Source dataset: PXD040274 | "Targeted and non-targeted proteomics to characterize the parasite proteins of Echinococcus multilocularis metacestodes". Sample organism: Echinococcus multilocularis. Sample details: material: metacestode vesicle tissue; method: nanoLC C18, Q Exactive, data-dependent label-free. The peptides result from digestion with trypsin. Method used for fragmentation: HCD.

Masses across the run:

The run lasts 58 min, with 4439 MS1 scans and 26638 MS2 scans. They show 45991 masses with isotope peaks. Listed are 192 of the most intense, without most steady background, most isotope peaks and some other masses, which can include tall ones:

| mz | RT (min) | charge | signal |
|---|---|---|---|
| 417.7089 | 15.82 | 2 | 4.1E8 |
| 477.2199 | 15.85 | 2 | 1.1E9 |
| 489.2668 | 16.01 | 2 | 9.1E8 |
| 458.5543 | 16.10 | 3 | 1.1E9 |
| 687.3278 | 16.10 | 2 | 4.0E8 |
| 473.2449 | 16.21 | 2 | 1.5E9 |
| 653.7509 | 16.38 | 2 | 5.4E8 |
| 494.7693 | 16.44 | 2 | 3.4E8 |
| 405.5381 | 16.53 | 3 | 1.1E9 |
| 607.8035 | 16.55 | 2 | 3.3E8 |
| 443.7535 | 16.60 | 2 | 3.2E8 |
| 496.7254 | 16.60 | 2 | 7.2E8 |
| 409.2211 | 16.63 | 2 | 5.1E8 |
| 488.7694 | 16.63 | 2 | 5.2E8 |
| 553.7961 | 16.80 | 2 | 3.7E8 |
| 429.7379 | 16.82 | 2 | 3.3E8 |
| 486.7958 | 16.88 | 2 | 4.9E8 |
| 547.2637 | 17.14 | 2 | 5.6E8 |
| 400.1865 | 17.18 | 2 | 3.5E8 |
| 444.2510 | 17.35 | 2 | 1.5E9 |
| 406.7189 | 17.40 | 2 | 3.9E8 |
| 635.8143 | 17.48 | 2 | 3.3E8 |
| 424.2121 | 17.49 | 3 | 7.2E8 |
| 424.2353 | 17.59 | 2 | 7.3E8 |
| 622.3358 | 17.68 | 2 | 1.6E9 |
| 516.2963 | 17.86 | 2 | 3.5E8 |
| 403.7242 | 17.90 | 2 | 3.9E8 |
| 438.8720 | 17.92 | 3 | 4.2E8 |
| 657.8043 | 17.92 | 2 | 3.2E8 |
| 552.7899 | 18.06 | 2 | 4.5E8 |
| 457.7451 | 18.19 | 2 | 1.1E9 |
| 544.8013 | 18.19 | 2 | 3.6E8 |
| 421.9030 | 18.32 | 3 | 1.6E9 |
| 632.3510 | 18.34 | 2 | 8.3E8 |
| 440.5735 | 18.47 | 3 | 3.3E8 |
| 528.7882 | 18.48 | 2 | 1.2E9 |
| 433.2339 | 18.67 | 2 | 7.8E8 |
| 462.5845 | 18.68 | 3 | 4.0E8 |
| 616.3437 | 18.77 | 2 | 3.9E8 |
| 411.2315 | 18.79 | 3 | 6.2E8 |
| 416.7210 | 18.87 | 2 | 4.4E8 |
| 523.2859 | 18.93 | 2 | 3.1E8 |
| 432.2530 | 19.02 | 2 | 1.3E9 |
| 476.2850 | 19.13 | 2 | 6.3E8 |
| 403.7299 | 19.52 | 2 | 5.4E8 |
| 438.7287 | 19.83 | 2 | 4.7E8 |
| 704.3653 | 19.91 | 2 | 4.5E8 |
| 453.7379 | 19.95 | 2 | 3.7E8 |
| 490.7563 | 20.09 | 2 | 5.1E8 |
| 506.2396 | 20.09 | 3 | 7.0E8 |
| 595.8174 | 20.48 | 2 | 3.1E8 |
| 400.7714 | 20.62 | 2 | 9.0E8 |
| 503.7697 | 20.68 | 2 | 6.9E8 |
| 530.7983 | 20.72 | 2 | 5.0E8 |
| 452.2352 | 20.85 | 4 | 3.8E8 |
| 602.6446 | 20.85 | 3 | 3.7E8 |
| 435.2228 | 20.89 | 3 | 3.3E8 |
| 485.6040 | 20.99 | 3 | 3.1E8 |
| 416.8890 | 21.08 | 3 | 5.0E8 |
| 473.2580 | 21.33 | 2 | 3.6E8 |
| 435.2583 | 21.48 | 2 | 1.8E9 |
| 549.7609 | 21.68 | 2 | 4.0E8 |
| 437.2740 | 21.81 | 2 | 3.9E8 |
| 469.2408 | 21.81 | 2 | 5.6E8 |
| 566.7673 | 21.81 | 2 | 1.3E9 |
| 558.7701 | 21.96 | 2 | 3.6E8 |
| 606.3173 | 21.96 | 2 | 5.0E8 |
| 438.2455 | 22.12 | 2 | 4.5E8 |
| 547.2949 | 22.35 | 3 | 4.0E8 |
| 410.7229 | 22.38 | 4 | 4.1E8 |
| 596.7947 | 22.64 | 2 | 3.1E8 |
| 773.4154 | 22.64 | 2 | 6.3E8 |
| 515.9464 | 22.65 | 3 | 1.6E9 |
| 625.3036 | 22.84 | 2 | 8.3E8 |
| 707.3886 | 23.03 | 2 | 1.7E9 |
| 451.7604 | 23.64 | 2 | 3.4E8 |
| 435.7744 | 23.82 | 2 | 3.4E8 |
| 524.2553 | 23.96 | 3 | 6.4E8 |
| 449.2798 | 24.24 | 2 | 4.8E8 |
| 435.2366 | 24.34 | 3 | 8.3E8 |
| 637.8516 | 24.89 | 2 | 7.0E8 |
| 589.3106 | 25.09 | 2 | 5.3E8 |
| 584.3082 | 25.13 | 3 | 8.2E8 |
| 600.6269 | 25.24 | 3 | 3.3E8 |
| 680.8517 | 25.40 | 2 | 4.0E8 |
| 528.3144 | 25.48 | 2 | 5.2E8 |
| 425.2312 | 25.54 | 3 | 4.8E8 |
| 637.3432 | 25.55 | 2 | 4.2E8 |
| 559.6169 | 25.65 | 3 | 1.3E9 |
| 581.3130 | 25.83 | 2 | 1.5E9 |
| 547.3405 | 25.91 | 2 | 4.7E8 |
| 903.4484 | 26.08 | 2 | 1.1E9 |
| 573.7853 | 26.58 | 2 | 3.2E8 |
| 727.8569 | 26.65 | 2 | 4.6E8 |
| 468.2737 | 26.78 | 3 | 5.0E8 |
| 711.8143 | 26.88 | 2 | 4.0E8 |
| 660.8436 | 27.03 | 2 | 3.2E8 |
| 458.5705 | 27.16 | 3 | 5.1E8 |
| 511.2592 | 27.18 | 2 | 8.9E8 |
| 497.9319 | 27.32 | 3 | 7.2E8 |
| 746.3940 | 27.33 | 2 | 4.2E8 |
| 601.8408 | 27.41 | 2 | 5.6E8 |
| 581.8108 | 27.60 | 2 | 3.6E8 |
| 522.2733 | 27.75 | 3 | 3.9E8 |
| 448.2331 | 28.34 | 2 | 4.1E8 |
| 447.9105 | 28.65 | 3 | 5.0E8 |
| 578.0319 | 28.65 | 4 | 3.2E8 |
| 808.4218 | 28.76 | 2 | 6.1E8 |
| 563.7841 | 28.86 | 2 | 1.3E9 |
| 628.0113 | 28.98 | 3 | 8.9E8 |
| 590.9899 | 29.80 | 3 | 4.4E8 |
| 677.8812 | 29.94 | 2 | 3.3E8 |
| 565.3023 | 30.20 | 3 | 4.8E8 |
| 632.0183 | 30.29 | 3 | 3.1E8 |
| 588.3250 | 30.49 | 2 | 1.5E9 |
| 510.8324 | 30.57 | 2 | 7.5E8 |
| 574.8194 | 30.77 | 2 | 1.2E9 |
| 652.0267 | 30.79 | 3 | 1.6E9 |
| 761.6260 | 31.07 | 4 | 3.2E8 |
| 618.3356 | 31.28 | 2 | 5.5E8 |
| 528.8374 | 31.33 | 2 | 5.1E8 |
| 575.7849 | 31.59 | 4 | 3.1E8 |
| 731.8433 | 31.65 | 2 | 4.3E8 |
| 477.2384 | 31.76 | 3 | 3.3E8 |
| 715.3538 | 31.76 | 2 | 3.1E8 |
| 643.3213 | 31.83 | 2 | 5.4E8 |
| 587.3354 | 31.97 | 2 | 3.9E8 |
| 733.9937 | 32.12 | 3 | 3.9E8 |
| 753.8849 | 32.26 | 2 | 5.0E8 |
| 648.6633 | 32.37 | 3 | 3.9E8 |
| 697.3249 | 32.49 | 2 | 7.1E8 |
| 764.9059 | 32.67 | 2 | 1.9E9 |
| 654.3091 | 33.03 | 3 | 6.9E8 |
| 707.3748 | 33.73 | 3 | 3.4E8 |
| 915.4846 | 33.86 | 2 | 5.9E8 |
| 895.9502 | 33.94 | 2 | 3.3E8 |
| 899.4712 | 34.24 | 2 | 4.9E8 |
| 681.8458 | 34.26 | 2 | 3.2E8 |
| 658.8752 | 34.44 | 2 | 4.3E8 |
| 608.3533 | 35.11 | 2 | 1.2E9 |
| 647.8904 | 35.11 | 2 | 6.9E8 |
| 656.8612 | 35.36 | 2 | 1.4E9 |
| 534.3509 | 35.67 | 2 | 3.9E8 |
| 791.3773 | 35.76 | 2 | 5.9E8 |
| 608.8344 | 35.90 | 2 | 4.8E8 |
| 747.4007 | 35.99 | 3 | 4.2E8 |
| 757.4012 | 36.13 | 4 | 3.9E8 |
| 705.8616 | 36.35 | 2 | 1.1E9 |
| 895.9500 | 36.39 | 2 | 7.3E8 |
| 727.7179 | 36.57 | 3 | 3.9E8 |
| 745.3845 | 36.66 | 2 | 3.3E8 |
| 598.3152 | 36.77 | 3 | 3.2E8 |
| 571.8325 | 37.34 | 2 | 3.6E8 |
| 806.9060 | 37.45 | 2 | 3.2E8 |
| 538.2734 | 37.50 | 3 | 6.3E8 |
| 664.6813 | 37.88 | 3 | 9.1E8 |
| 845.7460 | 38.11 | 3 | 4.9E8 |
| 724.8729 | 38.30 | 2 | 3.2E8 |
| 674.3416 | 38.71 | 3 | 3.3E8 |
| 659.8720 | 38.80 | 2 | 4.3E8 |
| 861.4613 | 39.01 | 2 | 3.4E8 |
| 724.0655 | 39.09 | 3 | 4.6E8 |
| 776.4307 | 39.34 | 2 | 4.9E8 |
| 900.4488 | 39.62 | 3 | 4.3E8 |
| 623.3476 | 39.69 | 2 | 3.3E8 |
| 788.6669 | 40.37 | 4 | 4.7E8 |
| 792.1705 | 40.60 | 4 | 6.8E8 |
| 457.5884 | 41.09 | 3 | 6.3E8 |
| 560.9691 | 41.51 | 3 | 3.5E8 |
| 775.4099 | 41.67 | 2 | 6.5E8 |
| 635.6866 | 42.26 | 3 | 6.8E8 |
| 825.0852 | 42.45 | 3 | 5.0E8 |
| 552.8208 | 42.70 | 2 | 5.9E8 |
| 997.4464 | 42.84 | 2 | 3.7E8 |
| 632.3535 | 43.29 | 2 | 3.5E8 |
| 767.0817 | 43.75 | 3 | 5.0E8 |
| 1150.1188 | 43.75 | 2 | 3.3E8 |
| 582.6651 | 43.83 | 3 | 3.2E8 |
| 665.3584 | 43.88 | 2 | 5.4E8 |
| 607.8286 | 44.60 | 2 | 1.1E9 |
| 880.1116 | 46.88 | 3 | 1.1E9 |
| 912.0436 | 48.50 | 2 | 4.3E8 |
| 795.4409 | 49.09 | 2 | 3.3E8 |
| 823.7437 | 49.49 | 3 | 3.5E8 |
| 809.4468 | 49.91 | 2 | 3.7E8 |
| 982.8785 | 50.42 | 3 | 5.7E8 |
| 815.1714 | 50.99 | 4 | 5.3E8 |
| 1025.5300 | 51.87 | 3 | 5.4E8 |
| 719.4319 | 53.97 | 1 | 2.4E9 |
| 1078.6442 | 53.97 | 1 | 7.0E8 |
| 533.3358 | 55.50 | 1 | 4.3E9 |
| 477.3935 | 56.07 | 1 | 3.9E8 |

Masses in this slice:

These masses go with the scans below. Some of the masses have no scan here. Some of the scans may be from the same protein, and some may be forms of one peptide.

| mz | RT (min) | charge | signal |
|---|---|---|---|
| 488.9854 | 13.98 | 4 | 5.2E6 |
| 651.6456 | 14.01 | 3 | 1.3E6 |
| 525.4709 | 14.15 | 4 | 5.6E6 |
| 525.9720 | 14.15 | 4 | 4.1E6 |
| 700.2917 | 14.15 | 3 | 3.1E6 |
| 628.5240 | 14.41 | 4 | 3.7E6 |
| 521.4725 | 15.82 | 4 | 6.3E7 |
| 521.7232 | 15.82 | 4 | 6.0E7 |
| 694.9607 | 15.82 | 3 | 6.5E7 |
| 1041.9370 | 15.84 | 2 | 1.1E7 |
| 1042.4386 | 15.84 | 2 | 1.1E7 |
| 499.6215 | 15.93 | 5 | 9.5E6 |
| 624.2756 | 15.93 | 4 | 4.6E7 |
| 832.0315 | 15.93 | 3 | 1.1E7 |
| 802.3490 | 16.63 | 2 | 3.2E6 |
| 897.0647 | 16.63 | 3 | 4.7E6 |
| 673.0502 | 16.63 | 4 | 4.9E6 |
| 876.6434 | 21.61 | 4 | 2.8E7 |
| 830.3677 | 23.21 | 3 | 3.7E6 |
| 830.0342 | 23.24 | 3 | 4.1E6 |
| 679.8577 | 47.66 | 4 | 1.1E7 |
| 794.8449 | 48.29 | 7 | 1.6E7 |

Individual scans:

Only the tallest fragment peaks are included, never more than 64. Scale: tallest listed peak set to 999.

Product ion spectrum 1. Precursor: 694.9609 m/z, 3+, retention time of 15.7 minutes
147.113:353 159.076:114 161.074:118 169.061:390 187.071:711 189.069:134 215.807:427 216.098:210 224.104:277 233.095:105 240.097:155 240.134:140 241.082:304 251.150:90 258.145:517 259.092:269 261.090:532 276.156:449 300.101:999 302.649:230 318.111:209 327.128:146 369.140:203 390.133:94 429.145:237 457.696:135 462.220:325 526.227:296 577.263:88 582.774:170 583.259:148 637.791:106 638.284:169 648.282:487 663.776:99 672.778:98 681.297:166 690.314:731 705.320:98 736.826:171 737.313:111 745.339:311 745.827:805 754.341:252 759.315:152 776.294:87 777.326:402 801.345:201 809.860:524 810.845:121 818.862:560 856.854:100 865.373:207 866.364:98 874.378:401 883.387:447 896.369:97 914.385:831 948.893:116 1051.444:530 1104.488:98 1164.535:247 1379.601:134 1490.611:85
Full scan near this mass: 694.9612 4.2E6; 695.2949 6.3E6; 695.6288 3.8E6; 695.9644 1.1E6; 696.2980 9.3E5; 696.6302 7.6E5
First choice: EGMEEQSQLHHEGEGEEK - 99%
Fragment ions: 147.11 is y1, 276.16 is y2, 462.22 is y4, 648.28 is y6, 777.33 is y7, 914.39 is y8, 457.70 is y8 2+, 1051.44 is y9, 526.23 is y9 2+, 1164.54 is y10, 582.77 is y10 2+, 1379.60 is y12, 690.31 is y12 2+, 754.34 is y13 2+, 818.86 is y14 2+, 883.39 is y15 2+, 948.89 is y16 2+, 187.07 is b2, 318.11 is b3, 258.15 is y2-H2O, 759.32 is y7-H2O, 896.37 is y8-H2O, 637.79 is y11-H2O 2+, 638.28 is y11-NH3 2+, 745.34 is y13-H2O 2+, 745.83 is y13-NH3 2+, 809.86 is y14-H2O 2+, 874.38 is y15-H2O 2+, 169.06 is b2-H2O, 300.10 is b3-H2O, 429.15 is b4-H2O, 159.08 is a2, 161.07 is GM-CO internal, 189.07 is GM internal, 216.10 is QS internal, 233.10 is ME-CO internal, 241.08 is EE-H2O internal, 251.15 is LH internal, 259.09 is EE internal, 261.09 is ME internal, 390.13 is MEE internal

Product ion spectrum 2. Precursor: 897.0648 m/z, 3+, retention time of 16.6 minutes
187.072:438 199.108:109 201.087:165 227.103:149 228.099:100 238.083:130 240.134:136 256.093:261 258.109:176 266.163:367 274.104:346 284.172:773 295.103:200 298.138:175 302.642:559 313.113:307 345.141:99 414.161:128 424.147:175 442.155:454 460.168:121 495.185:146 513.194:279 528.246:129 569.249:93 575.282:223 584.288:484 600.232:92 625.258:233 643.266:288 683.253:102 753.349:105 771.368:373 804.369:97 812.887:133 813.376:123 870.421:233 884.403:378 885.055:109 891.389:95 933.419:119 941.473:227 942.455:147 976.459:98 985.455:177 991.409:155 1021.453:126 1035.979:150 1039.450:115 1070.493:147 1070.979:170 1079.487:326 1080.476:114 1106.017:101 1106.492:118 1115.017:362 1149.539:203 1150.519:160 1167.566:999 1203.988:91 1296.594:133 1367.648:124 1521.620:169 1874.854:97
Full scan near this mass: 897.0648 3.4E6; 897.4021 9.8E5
First choice: EGSGEASTSEEKEAEPEAVKDEDHK picked at isotope +1 - 99%
Fragment ions: 284.17 is y2, 528.25 is y4, 643.27 is y5, 771.37 is y6, 870.42 is y7, 941.47 is y8, 1167.57 is y10, 584.29 is y10 2+, 1296.59 is y11, 1367.65 is y12, 812.89 is y14 2+, 985.46 is y17 2+, 1035.98 is y18 2+, 1079.49 is y19 2+, 1115.02 is y20 2+, 187.07 is b2, 274.10 is b3, 460.17 is b5, 1521.62 is b15, 266.16 is y2-H2O, 625.26 is y5-H2O, 753.35 is y6-H2O, 1149.54 is y10-H2O, 575.28 is y10-H2O 2+, 933.42 is y16-NH3 2+, 976.46 is y17-H2O 2+, 1070.98 is y19-NH3 2+, 1106.02 is y20-H2O 2+, 1106.49 is y20-NH3 2+, 256.09 is b3-H2O, 313.11 is b4-H2O, 442.16 is b5-H2O, 513.19 is b6-H2O, 600.23 is b7-H2O, 199.11 is EP-CO internal, 201.09 is EA internal, 227.10 is EP internal, 258.11 is GEA internal, 298.14 is AEP internal, 345.14 is SGEA internal

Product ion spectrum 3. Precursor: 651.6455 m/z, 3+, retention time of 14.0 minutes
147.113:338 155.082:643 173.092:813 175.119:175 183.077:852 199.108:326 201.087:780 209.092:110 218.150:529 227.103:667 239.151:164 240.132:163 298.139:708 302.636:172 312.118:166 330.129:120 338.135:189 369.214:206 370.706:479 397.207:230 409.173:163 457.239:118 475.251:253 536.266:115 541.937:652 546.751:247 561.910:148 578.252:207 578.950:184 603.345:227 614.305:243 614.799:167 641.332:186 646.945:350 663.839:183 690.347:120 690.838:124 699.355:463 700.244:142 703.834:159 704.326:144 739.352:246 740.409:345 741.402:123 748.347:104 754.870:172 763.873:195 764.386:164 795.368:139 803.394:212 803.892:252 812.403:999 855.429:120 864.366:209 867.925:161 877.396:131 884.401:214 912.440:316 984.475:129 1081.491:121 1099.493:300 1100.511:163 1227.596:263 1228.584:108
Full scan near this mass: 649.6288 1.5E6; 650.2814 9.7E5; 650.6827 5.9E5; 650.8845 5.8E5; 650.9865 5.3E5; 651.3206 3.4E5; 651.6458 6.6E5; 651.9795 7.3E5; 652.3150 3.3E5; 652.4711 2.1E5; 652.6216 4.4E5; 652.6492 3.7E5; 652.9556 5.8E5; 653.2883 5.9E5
First choice: EAEPEAVKDEDHKQEAK - 99%
Fragment ions: 147.11 is y1, 218.15 is y2, 475.25 is y4, 603.35 is y5, 740.41 is y6, 370.71 is y6 2+, 855.43 is y7, 984.48 is y8, 1099.49 is y9, 1227.60 is y10, 614.31 is y10 2+, 663.84 is y11 2+, 699.36 is y12 2+, 763.87 is y13 2+, 812.40 is y14 2+, 541.94 is y14 3+, 912.44 is y16 2+, 201.09 is b2, 330.13 is b3, 457.24 is y4-H2O, 1081.49 is y9-H2O, 690.35 is y12-H2O 2+, 690.84 is y12-NH3 2+, 754.87 is y13-H2O 2+, 803.39 is y14-H2O 2+, 803.89 is y14-NH3 2+, 867.93 is y15-H2O 2+, 183.08 is b2-H2O, 312.12 is b3-H2O, 409.17 is b4-H2O, 173.09 is a2, 199.11 is EP-CO internal, 209.09 is EP-H2O internal, 227.10 is EP internal, 298.14 is AEP internal, 397.21 is PEAV internal

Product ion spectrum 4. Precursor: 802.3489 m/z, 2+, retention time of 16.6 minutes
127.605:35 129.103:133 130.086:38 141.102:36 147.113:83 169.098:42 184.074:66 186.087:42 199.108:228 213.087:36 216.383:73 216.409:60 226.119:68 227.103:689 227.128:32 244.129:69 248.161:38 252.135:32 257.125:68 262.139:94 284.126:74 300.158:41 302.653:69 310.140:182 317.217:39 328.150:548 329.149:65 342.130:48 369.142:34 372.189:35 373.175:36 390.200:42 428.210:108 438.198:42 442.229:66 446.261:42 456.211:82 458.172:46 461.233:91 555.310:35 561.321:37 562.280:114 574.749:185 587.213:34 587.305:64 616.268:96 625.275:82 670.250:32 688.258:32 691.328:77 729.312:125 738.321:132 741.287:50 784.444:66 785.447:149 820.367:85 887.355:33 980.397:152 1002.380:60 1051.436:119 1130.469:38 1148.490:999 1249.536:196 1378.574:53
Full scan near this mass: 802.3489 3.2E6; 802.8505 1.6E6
First choice: GAPETPAC[+57.0215]EETAQDK - 99%
Fragment ions: 147.11 is y1, 262.14 is y2, 390.20 is y3, 461.23 is y4, 562.28 is y5, 691.33 is y6, 820.37 is y7, 980.40 is y8, 1051.44 is y9, 1148.49 is y10, 574.75 is y10 2+, 1249.54 is y11, 625.28 is y11 2+, 1378.57 is y12, 738.32 is y13 2+, 226.12 is b3, 456.21 is b5, 129.10 is y1-H2O, 130.09 is y1-NH3, 244.13 is y2-H2O, 372.19 is y3-H2O, 373.18 is y3-NH3, 1130.47 is y10-H2O, 616.27 is y11-H2O 2+, 729.31 is y13-H2O 2+, 438.20 is b5-H2O, 141.10 is AP-CO internal, 169.10 is AP internal, 199.11 is TP internal, 227.10 is PE internal, 310.14 is PET-H2O internal, 328.15 is PET internal, 458.17 is PAC[+57.0215]E internal, 587.21 is PAC[+57.0215]EE internal, 688.26 is PAC[+57.0215]EET internal

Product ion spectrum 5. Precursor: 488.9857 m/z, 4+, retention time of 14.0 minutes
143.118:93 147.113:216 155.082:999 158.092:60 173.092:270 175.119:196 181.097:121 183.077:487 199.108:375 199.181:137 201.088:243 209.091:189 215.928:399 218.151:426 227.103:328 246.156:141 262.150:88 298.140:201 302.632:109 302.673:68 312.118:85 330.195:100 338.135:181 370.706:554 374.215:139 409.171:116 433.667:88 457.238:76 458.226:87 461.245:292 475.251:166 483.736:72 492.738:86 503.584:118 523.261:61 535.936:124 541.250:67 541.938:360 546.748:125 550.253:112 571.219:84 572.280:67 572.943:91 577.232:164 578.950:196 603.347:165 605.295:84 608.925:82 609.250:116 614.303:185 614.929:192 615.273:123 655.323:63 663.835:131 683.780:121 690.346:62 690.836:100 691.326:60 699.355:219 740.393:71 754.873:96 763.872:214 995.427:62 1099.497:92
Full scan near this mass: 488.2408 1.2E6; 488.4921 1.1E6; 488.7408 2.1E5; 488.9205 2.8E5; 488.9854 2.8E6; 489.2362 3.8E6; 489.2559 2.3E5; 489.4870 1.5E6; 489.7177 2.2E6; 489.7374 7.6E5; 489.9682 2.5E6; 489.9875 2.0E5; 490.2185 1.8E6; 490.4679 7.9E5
The same neutral mass as scan 3, at another charge and at about the same time. The peaks in common include scan 3's y5, y6 2+, y9, y10 2+, y11 2+, y12 2+, y13 2+ and y14 3+.
First choice: EAEPEAVKDEDHKQEAK - 99%
Fragment ions: 147.11 is y1, 218.15 is y2, 475.25 is y4, 603.35 is y5, 370.71 is y6 2+, 492.74 is y8 2+, 1099.50 is y9, 550.25 is y9 2+, 614.30 is y10 2+, 663.84 is y11 2+, 699.36 is y12 2+, 763.87 is y13 2+, 541.94 is y14 3+, 201.09 is b2, 457.24 is y4-H2O, 458.23 is y4-NH3, 483.74 is y8-H2O 2+, 541.25 is y9-H2O 2+, 605.30 is y10-H2O 2+, 655.32 is y11-NH3 2+, 690.35 is y12-H2O 2+, 690.84 is y12-NH3 2+, 754.87 is y13-H2O 2+, 183.08 is b2-H2O, 312.12 is b3-H2O, 409.17 is b4-H2O, 609.25 is b6-H2O, 173.09 is a2, 199.11 is EP-CO internal, 209.09 is EP-H2O internal, 227.10 is EP internal, 298.14 is AEP internal, 523.26 is HKQE internal

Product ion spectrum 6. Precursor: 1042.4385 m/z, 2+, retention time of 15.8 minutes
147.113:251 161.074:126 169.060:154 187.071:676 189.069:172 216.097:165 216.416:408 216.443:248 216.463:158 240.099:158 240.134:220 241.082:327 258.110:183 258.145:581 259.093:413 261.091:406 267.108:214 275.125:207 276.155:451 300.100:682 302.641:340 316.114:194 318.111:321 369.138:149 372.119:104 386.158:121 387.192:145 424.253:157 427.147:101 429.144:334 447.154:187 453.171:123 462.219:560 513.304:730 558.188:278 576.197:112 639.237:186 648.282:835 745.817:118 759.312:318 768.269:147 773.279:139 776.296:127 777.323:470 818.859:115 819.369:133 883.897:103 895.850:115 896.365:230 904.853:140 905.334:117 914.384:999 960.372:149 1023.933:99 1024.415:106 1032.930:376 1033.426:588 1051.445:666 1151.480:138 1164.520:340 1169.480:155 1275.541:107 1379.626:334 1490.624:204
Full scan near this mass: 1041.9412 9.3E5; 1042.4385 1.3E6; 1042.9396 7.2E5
First choice: EGMEEQSQLHHEGEGEEK picked at isotope +1 - 99%
Fragment ions: 147.11 is y1, 276.16 is y2, 462.22 is y4, 648.28 is y6, 777.32 is y7, 914.38 is y8, 1051.45 is y9, 1164.52 is y10, 1379.63 is y12, 818.86 is y14 2+, 187.07 is b2, 318.11 is b3, 447.15 is b4, 576.20 is b5, 1169.48 is b10, 258.15 is y2-H2O, 387.19 is y3-H2O, 759.31 is y7-H2O, 896.37 is y8-H2O, 169.06 is b2-H2O, 300.10 is b3-H2O, 429.14 is b4-H2O, 558.19 is b5-H2O, 773.28 is b7-H2O, 1151.48 is b10-H2O, 895.85 is b16-NH3 2+, 960.37 is b17-NH3 2+, 1032.93 is parent-H2O 2+, 1033.43 is parent-NH3 2+, 161.07 is GM-CO internal, 189.07 is GM internal, 216.10 is QS internal, 240.10 is EQ-H2O internal, 241.08 is EE-H2O internal, 258.11 is EQ internal, 259.09 is EE internal, 261.09 is ME internal, 267.11 is HE internal, 275.13 is HH internal, 316.11 is EGE internal, 453.17 is HEGE internal

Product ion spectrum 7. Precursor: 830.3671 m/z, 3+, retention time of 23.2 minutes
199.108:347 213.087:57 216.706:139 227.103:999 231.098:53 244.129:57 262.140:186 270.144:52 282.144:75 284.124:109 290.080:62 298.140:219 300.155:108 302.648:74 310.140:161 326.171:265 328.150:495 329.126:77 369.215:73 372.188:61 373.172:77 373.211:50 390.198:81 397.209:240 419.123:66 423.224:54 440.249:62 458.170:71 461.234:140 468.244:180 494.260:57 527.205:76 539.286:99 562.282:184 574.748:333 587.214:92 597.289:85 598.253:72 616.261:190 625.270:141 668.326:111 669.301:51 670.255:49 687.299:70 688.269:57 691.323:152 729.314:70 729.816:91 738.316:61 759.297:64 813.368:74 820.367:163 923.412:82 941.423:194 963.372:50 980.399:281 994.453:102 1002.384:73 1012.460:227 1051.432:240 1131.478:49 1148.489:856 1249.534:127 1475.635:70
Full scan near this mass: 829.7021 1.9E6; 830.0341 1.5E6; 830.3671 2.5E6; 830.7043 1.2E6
First choice: APEVAAETDGAPETPAC[+57.0215]EETAQDK picked at isotope +2 - 99%
Fragment ions: 262.14 is y2, 390.20 is y3, 461.23 is y4, 562.28 is y5, 691.32 is y6, 820.37 is y7, 980.40 is y8, 1051.43 is y9, 1148.49 is y10, 574.75 is y10 2+, 1249.53 is y11, 625.27 is y11 2+, 1475.64 is y13, 738.32 is y13 2+, 298.14 is b3, 397.21 is b4, 468.24 is b5, 539.29 is b6, 668.33 is b7, 941.42 is b10, 1012.46 is b11, 244.13 is y2-H2O, 372.19 is y3-H2O, 373.17 is y3-NH3, 963.37 is y8-NH3, 616.26 is y11-H2O 2+, 729.31 is y13-H2O 2+, 729.82 is y13-NH3 2+, 923.41 is b10-H2O, 994.45 is b11-H2O, 270.14 is a3, 369.22 is a4, 440.25 is a5, 199.11 is TP internal, 213.09 is ET-H2O internal, 227.10 is PE internal, 231.10 is ET internal, 282.14 is EVA-H2O internal, 290.08 is C[+57.0215]E internal, 300.16 is EVA internal, 310.14 is PET-H2O internal, 326.17 is PEV internal, 328.15 is PET internal, 329.13 is PAC[+57.0215] internal, 419.12 is C[+57.0215]EE internal, 458.17 is PAC[+57.0215]E internal, 587.21 is PAC[+57.0215]EE internal, 597.29 is PEVAAE internal

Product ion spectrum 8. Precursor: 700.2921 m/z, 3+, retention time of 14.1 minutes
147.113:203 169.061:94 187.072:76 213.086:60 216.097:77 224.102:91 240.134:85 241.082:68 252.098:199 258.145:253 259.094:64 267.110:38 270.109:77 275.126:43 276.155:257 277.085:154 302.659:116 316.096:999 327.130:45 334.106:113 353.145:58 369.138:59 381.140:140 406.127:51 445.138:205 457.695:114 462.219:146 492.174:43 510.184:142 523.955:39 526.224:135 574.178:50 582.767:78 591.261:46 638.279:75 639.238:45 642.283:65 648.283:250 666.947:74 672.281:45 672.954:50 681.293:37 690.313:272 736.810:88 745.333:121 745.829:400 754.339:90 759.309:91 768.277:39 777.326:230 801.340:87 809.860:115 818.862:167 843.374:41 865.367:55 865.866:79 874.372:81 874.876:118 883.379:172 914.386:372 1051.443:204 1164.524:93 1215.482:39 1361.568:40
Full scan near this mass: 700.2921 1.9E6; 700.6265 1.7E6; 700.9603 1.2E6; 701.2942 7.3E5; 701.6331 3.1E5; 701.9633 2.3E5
Relative to scan 1, this peptide measures about 15.99 Da heavier. Recurring here: scan 1's y9, y9 2+, y10, y10 2+, y12 2+, y13 2+, y14 2+ and y15 2+. Moved by the same mass: scan 1's b3 to 334.11.
First choice: EGM[+15.9949]EEQSQLHHEGEGEEK - 99%
Fragment ions: 147.11 is y1, 276.16 is y2, 462.22 is y4, 591.26 is y5, 648.28 is y6, 777.33 is y7, 914.39 is y8, 457.70 is y8 2+, 1051.44 is y9, 526.22 is y9 2+, 1164.52 is y10, 582.77 is y10 2+, 690.31 is y12 2+, 754.34 is y13 2+, 818.86 is y14 2+, 883.38 is y15 2+, 187.07 is b2, 334.11 is b3, 258.15 is y2-H2O, 759.31 is y7-H2O, 638.28 is y11-NH3 2+, 745.33 is y13-H2O 2+, 745.83 is y13-NH3 2+, 809.86 is y14-H2O 2+, 874.37 is y15-H2O 2+, 874.88 is y15-NH3 2+, 169.06 is b2-H2O, 270.11 is b3-CH4SO, 316.10 is b3-H2O, 445.14 is b4-H2O, 574.18 is b5-H2O, 216.10 is QS internal, 241.08 is EE-H2O internal, 259.09 is EE internal, 267.11 is HE internal, 275.13 is HH internal, 277.09 is M[+15.9949]E internal, 406.13 is M[+15.9949]EE internal

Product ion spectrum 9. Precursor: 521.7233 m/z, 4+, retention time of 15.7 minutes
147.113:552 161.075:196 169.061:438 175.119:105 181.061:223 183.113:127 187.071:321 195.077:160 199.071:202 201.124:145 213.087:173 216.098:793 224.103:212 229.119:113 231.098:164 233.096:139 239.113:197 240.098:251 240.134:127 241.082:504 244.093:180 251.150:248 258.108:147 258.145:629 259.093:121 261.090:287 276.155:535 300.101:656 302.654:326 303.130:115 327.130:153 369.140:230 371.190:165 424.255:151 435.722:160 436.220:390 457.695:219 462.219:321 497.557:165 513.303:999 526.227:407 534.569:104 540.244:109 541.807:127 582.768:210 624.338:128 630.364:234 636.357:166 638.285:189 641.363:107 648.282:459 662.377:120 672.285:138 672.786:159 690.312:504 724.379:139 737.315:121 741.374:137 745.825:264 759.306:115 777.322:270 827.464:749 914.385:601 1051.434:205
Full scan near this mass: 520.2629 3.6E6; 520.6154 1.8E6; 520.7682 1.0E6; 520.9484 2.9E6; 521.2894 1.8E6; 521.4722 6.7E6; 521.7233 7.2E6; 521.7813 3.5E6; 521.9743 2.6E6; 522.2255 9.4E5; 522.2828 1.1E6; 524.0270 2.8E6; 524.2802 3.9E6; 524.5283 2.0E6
First choice: EGMEEQSQLHHEGEGEEK picked at isotope +1 - 99%
Fragment ions: 147.11 is y1, 276.16 is y2, 462.22 is y4, 648.28 is y6, 777.32 is y7, 914.39 is y8, 457.70 is y8 2+, 1051.43 is y9, 526.23 is y9 2+, 582.77 is y10 2+, 690.31 is y12 2+, 187.07 is b2, 258.15 is y2-H2O, 638.29 is y11-NH3 2+, 745.83 is y13-NH3 2+, 169.06 is b2-H2O, 300.10 is b3-H2O, 216.10 is QS internal, 231.10 is EE-CO internal, 233.10 is ME-CO internal, 240.10 is EQ-H2O internal, 241.08 is EE-H2O internal, 244.09 is GEG internal, 251.15 is LH internal, 258.11 is EQ internal, 259.09 is EE internal, 261.09 is ME internal

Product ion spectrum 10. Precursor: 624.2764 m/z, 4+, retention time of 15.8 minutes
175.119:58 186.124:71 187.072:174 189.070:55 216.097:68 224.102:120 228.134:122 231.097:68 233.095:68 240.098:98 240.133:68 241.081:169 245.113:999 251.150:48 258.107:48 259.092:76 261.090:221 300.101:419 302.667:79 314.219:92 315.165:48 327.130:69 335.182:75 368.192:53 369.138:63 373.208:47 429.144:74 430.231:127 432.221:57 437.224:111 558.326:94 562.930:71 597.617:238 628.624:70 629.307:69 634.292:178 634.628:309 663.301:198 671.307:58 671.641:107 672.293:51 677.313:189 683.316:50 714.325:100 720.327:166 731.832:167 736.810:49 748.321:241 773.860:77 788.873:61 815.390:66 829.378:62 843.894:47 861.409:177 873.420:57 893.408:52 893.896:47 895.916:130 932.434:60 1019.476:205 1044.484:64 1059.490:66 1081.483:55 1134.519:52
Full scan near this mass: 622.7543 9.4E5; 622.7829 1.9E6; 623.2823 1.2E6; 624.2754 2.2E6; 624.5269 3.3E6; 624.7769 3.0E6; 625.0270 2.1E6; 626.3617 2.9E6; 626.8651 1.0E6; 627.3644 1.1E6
Relative to scan 1, this peptide measures about 411.22 Da heavier. Recurring here: scan 1's b2. Moved by the same mass, divided by the ion's charge: that scan's y1 to 558.33 (y5 here), y4 to 873.42 (y8 here), y6 to 1059.49 (y10 here), y8 2+ to 663.30 (y12 2+ here), y9 2+ to 731.83 (y13 2+ here).
First choice: EGMEEQSQLHHEGEGEEKGKPE - 99%
Fragment ions: 245.11 is y2, 373.21 is y3, 430.23 is y4, 558.33 is y5, 873.42 is y8, 437.22 is y8 2+, 1059.49 is y10, 663.30 is y12 2+, 731.83 is y13 2+, 895.92 is y16 2+, 597.62 is y16 3+, 683.32 is y18 3+, 187.07 is b2, 335.18 is y6-H2O 2+, 843.89 is y15-NH3 2+, 300.10 is b3-H2O, 429.14 is b4-H2O, 186.12 is KG internal, 189.07 is GM internal, 216.10 is QS internal, 231.10 is EE-CO internal, 233.10 is ME-CO internal, 240.10 is EQ-H2O internal, 241.08 is EE-H2O internal, 251.15 is LH internal, 258.11 is EQ internal, 259.09 is EE internal, 261.09 is ME internal, 314.22 is KGK internal, 315.17 is EKG internal

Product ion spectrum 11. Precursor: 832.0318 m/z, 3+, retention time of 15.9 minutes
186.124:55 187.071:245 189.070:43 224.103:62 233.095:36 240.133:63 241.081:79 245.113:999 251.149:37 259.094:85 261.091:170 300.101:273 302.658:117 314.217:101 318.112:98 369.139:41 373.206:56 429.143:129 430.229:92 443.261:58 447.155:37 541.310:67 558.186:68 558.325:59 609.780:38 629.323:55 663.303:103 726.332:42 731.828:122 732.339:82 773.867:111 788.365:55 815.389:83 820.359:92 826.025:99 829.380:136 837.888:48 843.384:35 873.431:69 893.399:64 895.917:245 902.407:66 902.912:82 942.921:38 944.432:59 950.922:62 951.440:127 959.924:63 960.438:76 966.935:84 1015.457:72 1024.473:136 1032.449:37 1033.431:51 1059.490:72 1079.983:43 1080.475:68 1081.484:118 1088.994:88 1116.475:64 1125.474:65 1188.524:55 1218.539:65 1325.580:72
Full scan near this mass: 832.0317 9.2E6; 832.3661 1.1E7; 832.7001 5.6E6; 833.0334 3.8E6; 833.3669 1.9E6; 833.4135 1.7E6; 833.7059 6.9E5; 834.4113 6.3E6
Same neutral mass as scan 10, in a different charge state and at about the same time. The peaks in common include scan 10's y3, y4, y5, y8, y10, y12 2+, y13 2+ and y16 2+.
First choice: EGMEEQSQLHHEGEGEEKGKPE - 99%
Fragment ions: 245.11 is y2, 373.21 is y3, 430.23 is y4, 558.33 is y5, 873.43 is y8, 1059.49 is y10, 1188.52 is y11, 1325.58 is y12, 663.30 is y12 2+, 731.83 is y13 2+, 788.37 is y14 2+, 895.92 is y16 2+, 1024.47 is y18 2+, 1088.99 is y19 2+, 726.33 is y19 3+, 187.07 is b2, 318.11 is b3, 447.16 is b4, 1032.45 is b9, 1125.47 is b20 2+, 843.38 is y15-H2O 2+, 951.44 is y17-NH3 2+, 1015.46 is y18-H2O 2+, 1079.98 is y19-H2O 2+, 1080.48 is y19-NH3 2+, 300.10 is b3-H2O, 429.14 is b4-H2O, 558.19 is b5-H2O, 1116.48 is b20-H2O 2+, 826.03 is parent-H2O 3+, 186.12 is KG internal, 189.07 is GM internal, 233.10 is ME-CO internal, 241.08 is EE-H2O internal, 251.15 is LH internal, 259.09 is EE internal, 261.09 is ME internal, 314.22 is KGK internal, 443.26 is EKGK internal

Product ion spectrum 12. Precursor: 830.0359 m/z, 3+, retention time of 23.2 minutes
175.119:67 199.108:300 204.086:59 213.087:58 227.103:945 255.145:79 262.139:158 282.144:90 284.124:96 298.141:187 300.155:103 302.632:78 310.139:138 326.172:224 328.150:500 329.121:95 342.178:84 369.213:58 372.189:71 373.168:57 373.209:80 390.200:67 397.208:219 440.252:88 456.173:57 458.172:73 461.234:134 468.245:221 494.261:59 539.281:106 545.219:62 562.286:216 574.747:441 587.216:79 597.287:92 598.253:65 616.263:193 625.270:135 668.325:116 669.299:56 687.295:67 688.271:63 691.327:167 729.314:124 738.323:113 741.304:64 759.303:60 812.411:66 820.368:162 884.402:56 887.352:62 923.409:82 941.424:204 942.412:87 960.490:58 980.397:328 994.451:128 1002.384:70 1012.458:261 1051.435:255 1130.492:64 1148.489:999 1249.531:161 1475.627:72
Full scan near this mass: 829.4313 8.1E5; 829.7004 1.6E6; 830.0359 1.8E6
First choice: APEVAAETDGAPETPAC[+57.0215]EETAQDK picked at isotope +1 - 99%
Fragment ions: 262.14 is y2, 390.20 is y3, 461.23 is y4, 562.29 is y5, 691.33 is y6, 820.37 is y7, 980.40 is y8, 1051.44 is y9, 1148.49 is y10, 574.75 is y10 2+, 1249.53 is y11, 625.27 is y11 2+, 1475.63 is y13, 738.32 is y13 2+, 298.14 is b3, 397.21 is b4, 468.25 is b5, 539.28 is b6, 668.33 is b7, 884.40 is b9, 941.42 is b10, 1012.46 is b11, 372.19 is y3-H2O, 373.17 is y3-NH3, 1130.49 is y10-H2O, 616.26 is y11-H2O 2+, 729.31 is y13-H2O 2+, 923.41 is b10-H2O, 994.45 is b11-H2O, 369.21 is a4, 440.25 is a5, 199.11 is TP internal, 227.10 is PE internal, 282.14 is EVA-H2O internal, 300.16 is EVA internal, 310.14 is PET-H2O internal, 326.17 is PEV internal, 328.15 is PET internal, 458.17 is PAC[+57.0215]E internal, 587.22 is PAC[+57.0215]EE internal, 597.29 is PEVAAE internal

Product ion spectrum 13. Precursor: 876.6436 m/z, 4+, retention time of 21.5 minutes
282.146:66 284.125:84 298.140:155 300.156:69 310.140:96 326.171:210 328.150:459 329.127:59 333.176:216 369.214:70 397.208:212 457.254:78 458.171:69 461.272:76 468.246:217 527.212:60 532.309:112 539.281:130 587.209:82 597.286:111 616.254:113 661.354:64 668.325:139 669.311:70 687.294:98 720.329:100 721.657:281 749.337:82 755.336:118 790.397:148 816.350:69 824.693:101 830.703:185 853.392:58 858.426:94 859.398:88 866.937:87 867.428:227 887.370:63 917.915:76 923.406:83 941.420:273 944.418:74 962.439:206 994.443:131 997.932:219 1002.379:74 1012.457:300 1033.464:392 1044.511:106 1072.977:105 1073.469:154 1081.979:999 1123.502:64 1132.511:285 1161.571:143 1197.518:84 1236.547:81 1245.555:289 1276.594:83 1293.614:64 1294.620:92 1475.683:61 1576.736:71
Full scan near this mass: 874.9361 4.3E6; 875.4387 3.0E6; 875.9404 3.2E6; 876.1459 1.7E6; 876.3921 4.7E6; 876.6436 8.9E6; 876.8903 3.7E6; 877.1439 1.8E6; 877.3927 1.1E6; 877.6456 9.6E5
First choice: APEVAAETDGAPETPAC[+57.0215]EETAQDKAGDEEAKGEK picked at isotope +2 - 99%
Fragment ions: 333.18 is y3, 461.27 is y4, 532.31 is y5, 661.35 is y6, 790.40 is y7, 962.44 is y9, 1033.46 is y10, 1161.57 is y11, 1276.59 is y12, 1475.68 is y14, 1576.74 is y15, 853.39 is y16 2+, 917.92 is y17 2+, 997.93 is y18 2+, 1081.98 is y20 2+, 721.66 is y20 3+, 1132.51 is y21 2+, 755.34 is y21 3+, 1245.56 is y23 2+, 830.70 is y23 3+, 298.14 is b3, 397.21 is b4, 468.25 is b5, 539.28 is b6, 668.33 is b7, 941.42 is b10, 1012.46 is b11, 944.42 is y9-H2O, 1072.98 is y20-H2O 2+, 1073.47 is y20-NH3 2+, 1123.50 is y21-H2O 2+, 1236.55 is y23-H2O 2+, 923.41 is b10-H2O, 994.44 is b11-H2O, 369.21 is a4, 282.15 is EVA-H2O internal, 300.16 is EVA internal, 310.14 is PET-H2O internal, 326.17 is PEV internal, 328.15 is PET internal, 329.13 is PAC[+57.0215] internal, 458.17 is PAC[+57.0215]E internal, 587.21 is PAC[+57.0215]EE internal, 597.29 is PEVAAE internal

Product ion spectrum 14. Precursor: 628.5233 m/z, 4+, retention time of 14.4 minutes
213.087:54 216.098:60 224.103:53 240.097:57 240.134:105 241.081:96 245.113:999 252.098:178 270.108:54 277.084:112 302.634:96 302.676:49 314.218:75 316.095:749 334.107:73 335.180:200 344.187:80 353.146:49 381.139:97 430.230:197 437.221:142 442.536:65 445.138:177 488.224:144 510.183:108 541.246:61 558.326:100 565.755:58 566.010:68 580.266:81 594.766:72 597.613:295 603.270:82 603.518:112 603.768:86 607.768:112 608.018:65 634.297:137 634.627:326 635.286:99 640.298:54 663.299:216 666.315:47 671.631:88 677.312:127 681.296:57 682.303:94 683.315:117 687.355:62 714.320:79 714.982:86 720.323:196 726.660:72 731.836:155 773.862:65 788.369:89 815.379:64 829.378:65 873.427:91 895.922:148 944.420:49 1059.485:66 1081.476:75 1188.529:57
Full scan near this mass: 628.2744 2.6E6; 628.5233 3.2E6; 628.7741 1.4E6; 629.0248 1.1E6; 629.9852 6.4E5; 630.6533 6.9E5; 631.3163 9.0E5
First choice: EGM[+15.9949]EEQSQLHHEGEGEEKGKPE picked at isotope +1 - 95%
Fragment ions: 245.11 is y2, 430.23 is y4, 558.33 is y5, 687.36 is y6, 344.19 is y6 2+, 873.43 is y8, 437.22 is y8 2+, 1059.49 is y10, 1188.53 is y11, 594.77 is y11 2+, 663.30 is y12 2+, 442.54 is y12 3+, 731.84 is y13 2+, 488.22 is y13 3+, 788.37 is y14 2+, 895.92 is y16 2+, 597.61 is y16 3+, 640.30 is y17 3+, 683.32 is y18 3+, 334.11 is b3, 335.18 is y6-H2O 2+, 270.11 is b3-CH4SO, 316.10 is b3-H2O, 445.14 is b4-H2O, 216.10 is QS internal, 277.08 is M[+15.9949]E internal, 314.22 is KGK internal

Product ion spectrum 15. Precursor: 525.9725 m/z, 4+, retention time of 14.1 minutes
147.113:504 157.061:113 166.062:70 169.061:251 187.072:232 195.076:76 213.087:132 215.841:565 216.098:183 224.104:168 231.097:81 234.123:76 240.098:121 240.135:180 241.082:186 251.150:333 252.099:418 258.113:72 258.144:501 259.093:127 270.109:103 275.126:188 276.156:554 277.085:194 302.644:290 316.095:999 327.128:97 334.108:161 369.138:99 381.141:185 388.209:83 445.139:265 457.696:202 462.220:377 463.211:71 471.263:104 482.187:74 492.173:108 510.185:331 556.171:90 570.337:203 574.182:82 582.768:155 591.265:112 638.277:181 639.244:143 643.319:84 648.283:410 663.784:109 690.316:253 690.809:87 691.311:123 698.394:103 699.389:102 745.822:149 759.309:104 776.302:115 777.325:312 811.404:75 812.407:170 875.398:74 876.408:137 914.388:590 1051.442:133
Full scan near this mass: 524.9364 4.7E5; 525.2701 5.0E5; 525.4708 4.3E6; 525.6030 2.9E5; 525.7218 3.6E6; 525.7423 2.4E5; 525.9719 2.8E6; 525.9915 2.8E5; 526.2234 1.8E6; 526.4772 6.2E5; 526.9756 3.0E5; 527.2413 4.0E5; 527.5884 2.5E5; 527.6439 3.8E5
First choice: EGM[+15.9949]EEQSQLHHEGEGEEK picked at isotope +2 - 99%
Fragment ions: 147.11 is y1, 276.16 is y2, 462.22 is y4, 591.27 is y5, 648.28 is y6, 777.33 is y7, 914.39 is y8, 457.70 is y8 2+, 1051.44 is y9, 582.77 is y10 2+, 690.32 is y12 2+, 638.28 is y16 3+, 187.07 is b2, 334.11 is b3, 258.14 is y2-H2O, 759.31 is y7-H2O, 745.82 is y13-NH3 2+, 169.06 is b2-H2O, 270.11 is b3-CH4SO, 316.10 is b3-H2O, 445.14 is b4-H2O, 574.18 is b5-H2O, 216.10 is QS internal, 231.10 is EE-CO internal, 241.08 is EE-H2O internal, 251.15 is LH internal, 259.09 is EE internal, 275.13 is HH internal, 277.09 is M[+15.9949]E internal, 388.21 is LHH internal

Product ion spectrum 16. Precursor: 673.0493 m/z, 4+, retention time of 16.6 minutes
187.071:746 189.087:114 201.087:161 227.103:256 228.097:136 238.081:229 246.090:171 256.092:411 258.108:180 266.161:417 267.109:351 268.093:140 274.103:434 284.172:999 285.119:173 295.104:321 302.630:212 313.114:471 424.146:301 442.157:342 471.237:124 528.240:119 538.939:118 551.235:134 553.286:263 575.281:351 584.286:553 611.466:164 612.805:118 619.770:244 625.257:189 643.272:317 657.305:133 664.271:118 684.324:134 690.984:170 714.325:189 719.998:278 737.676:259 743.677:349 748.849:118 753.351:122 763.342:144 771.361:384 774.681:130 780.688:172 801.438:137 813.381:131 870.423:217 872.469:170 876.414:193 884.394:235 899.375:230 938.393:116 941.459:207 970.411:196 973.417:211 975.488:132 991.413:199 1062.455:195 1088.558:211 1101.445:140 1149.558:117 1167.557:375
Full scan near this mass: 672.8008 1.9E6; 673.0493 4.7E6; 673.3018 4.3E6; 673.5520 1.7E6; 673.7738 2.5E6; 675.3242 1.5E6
First choice: EGSGEASTSEEKEAEPEAVKDEDHK picked at isotope +1 - 99%
Fragment ions: 284.17 is y2, 528.24 is y4, 643.27 is y5, 771.36 is y6, 870.42 is y7, 941.46 is y8, 471.24 is y8 2+, 1167.56 is y10, 584.29 is y10 2+, 684.32 is y12 2+, 748.85 is y13 2+, 657.31 is y17 3+, 690.98 is y18 3+, 720.00 is y19 3+, 743.68 is y20 3+, 187.07 is b2, 274.10 is b3, 266.16 is y2-H2O, 625.26 is y5-H2O, 753.35 is y6-H2O, 1149.56 is y10-H2O, 575.28 is y10-H2O 2+, 256.09 is b3-H2O, 313.11 is b4-H2O, 442.16 is b5-H2O, 189.09 is ST internal, 201.09 is EA internal, 227.10 is EP internal, 258.11 is GEA internal

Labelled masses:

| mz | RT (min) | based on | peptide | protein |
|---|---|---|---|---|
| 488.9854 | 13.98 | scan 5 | EAEPEAVKDEDHKQEAK | Expressed conserved protein (A0A068YDP8) |
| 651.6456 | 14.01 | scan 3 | EAEPEAVKDEDHKQEAK | Expressed conserved protein (A0A068YDP8) |
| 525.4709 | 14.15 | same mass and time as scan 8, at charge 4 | EGM[+15.9949]EEQSQLHHEGEGEEK | Expressed conserved protein (A0A068YDP8) |
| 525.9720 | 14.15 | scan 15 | EGM[+15.9949]EEQSQLHHEGEGEEK picked at isotope +2 | Expressed conserved protein (A0A068YDP8) |
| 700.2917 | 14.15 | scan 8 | EGM[+15.9949]EEQSQLHHEGEGEEK | Expressed conserved protein (A0A068YDP8) |
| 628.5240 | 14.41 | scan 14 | EGM[+15.9949]EEQSQLHHEGEGEEKGKPE picked at isotope +1 | Expressed conserved protein (A0A068YDP8) |
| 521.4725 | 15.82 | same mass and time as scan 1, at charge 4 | EGMEEQSQLHHEGEGEEK | Expressed conserved protein (A0A068YDP8) |
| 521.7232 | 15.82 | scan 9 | EGMEEQSQLHHEGEGEEK picked at isotope +1 | Expressed conserved protein (A0A068YDP8) |
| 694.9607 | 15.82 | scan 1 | EGMEEQSQLHHEGEGEEK | Expressed conserved protein (A0A068YDP8) |
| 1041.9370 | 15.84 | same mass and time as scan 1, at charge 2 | EGMEEQSQLHHEGEGEEK | Expressed conserved protein (A0A068YDP8) |
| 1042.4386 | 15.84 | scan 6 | EGMEEQSQLHHEGEGEEK picked at isotope +1 | Expressed conserved protein (A0A068YDP8) |
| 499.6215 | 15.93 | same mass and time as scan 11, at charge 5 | EGMEEQSQLHHEGEGEEKGKPE | Expressed conserved protein (A0A068YDP8) |
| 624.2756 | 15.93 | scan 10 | EGMEEQSQLHHEGEGEEKGKPE | Expressed conserved protein (A0A068YDP8) |
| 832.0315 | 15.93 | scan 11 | EGMEEQSQLHHEGEGEEKGKPE | Expressed conserved protein (A0A068YDP8) |
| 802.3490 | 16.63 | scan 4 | GAPETPAC[+57.0215]EETAQDK | Expressed conserved protein (A0A068YDP8) |
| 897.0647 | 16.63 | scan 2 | EGSGEASTSEEKEAEPEAVKDEDHK picked at isotope +1 | Expressed conserved protein (A0A068YDP8) |
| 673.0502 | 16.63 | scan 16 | EGSGEASTSEEKEAEPEAVKDEDHK picked at isotope +1 | Expressed conserved protein (A0A068YDP8) |
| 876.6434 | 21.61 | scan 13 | APEVAAETDGAPETPAC[+57.0215]EETAQDKAGDEEAKGEK picked at isotope +2 | Expressed conserved protein (A0A068YDP8) |
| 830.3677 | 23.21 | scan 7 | APEVAAETDGAPETPAC[+57.0215]EETAQDK picked at isotope +2 | Expressed conserved protein (A0A068YDP8) |
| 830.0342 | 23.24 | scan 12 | APEVAAETDGAPETPAC[+57.0215]EETAQDK picked at isotope +1 | Expressed conserved protein (A0A068YDP8) |
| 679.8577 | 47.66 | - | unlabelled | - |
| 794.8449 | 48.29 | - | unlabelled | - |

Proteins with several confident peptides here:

- Scans 1, 2, 3, 4, 5, 6, 7, 8, 9, 10, 11, 12, 13, 14, 15 and 16: 7 peptides of Expressed conserved protein (EmuJ_000907000, A0A068YDP8). These scans cover residues 8-41 and 91-141 of its 141 residues.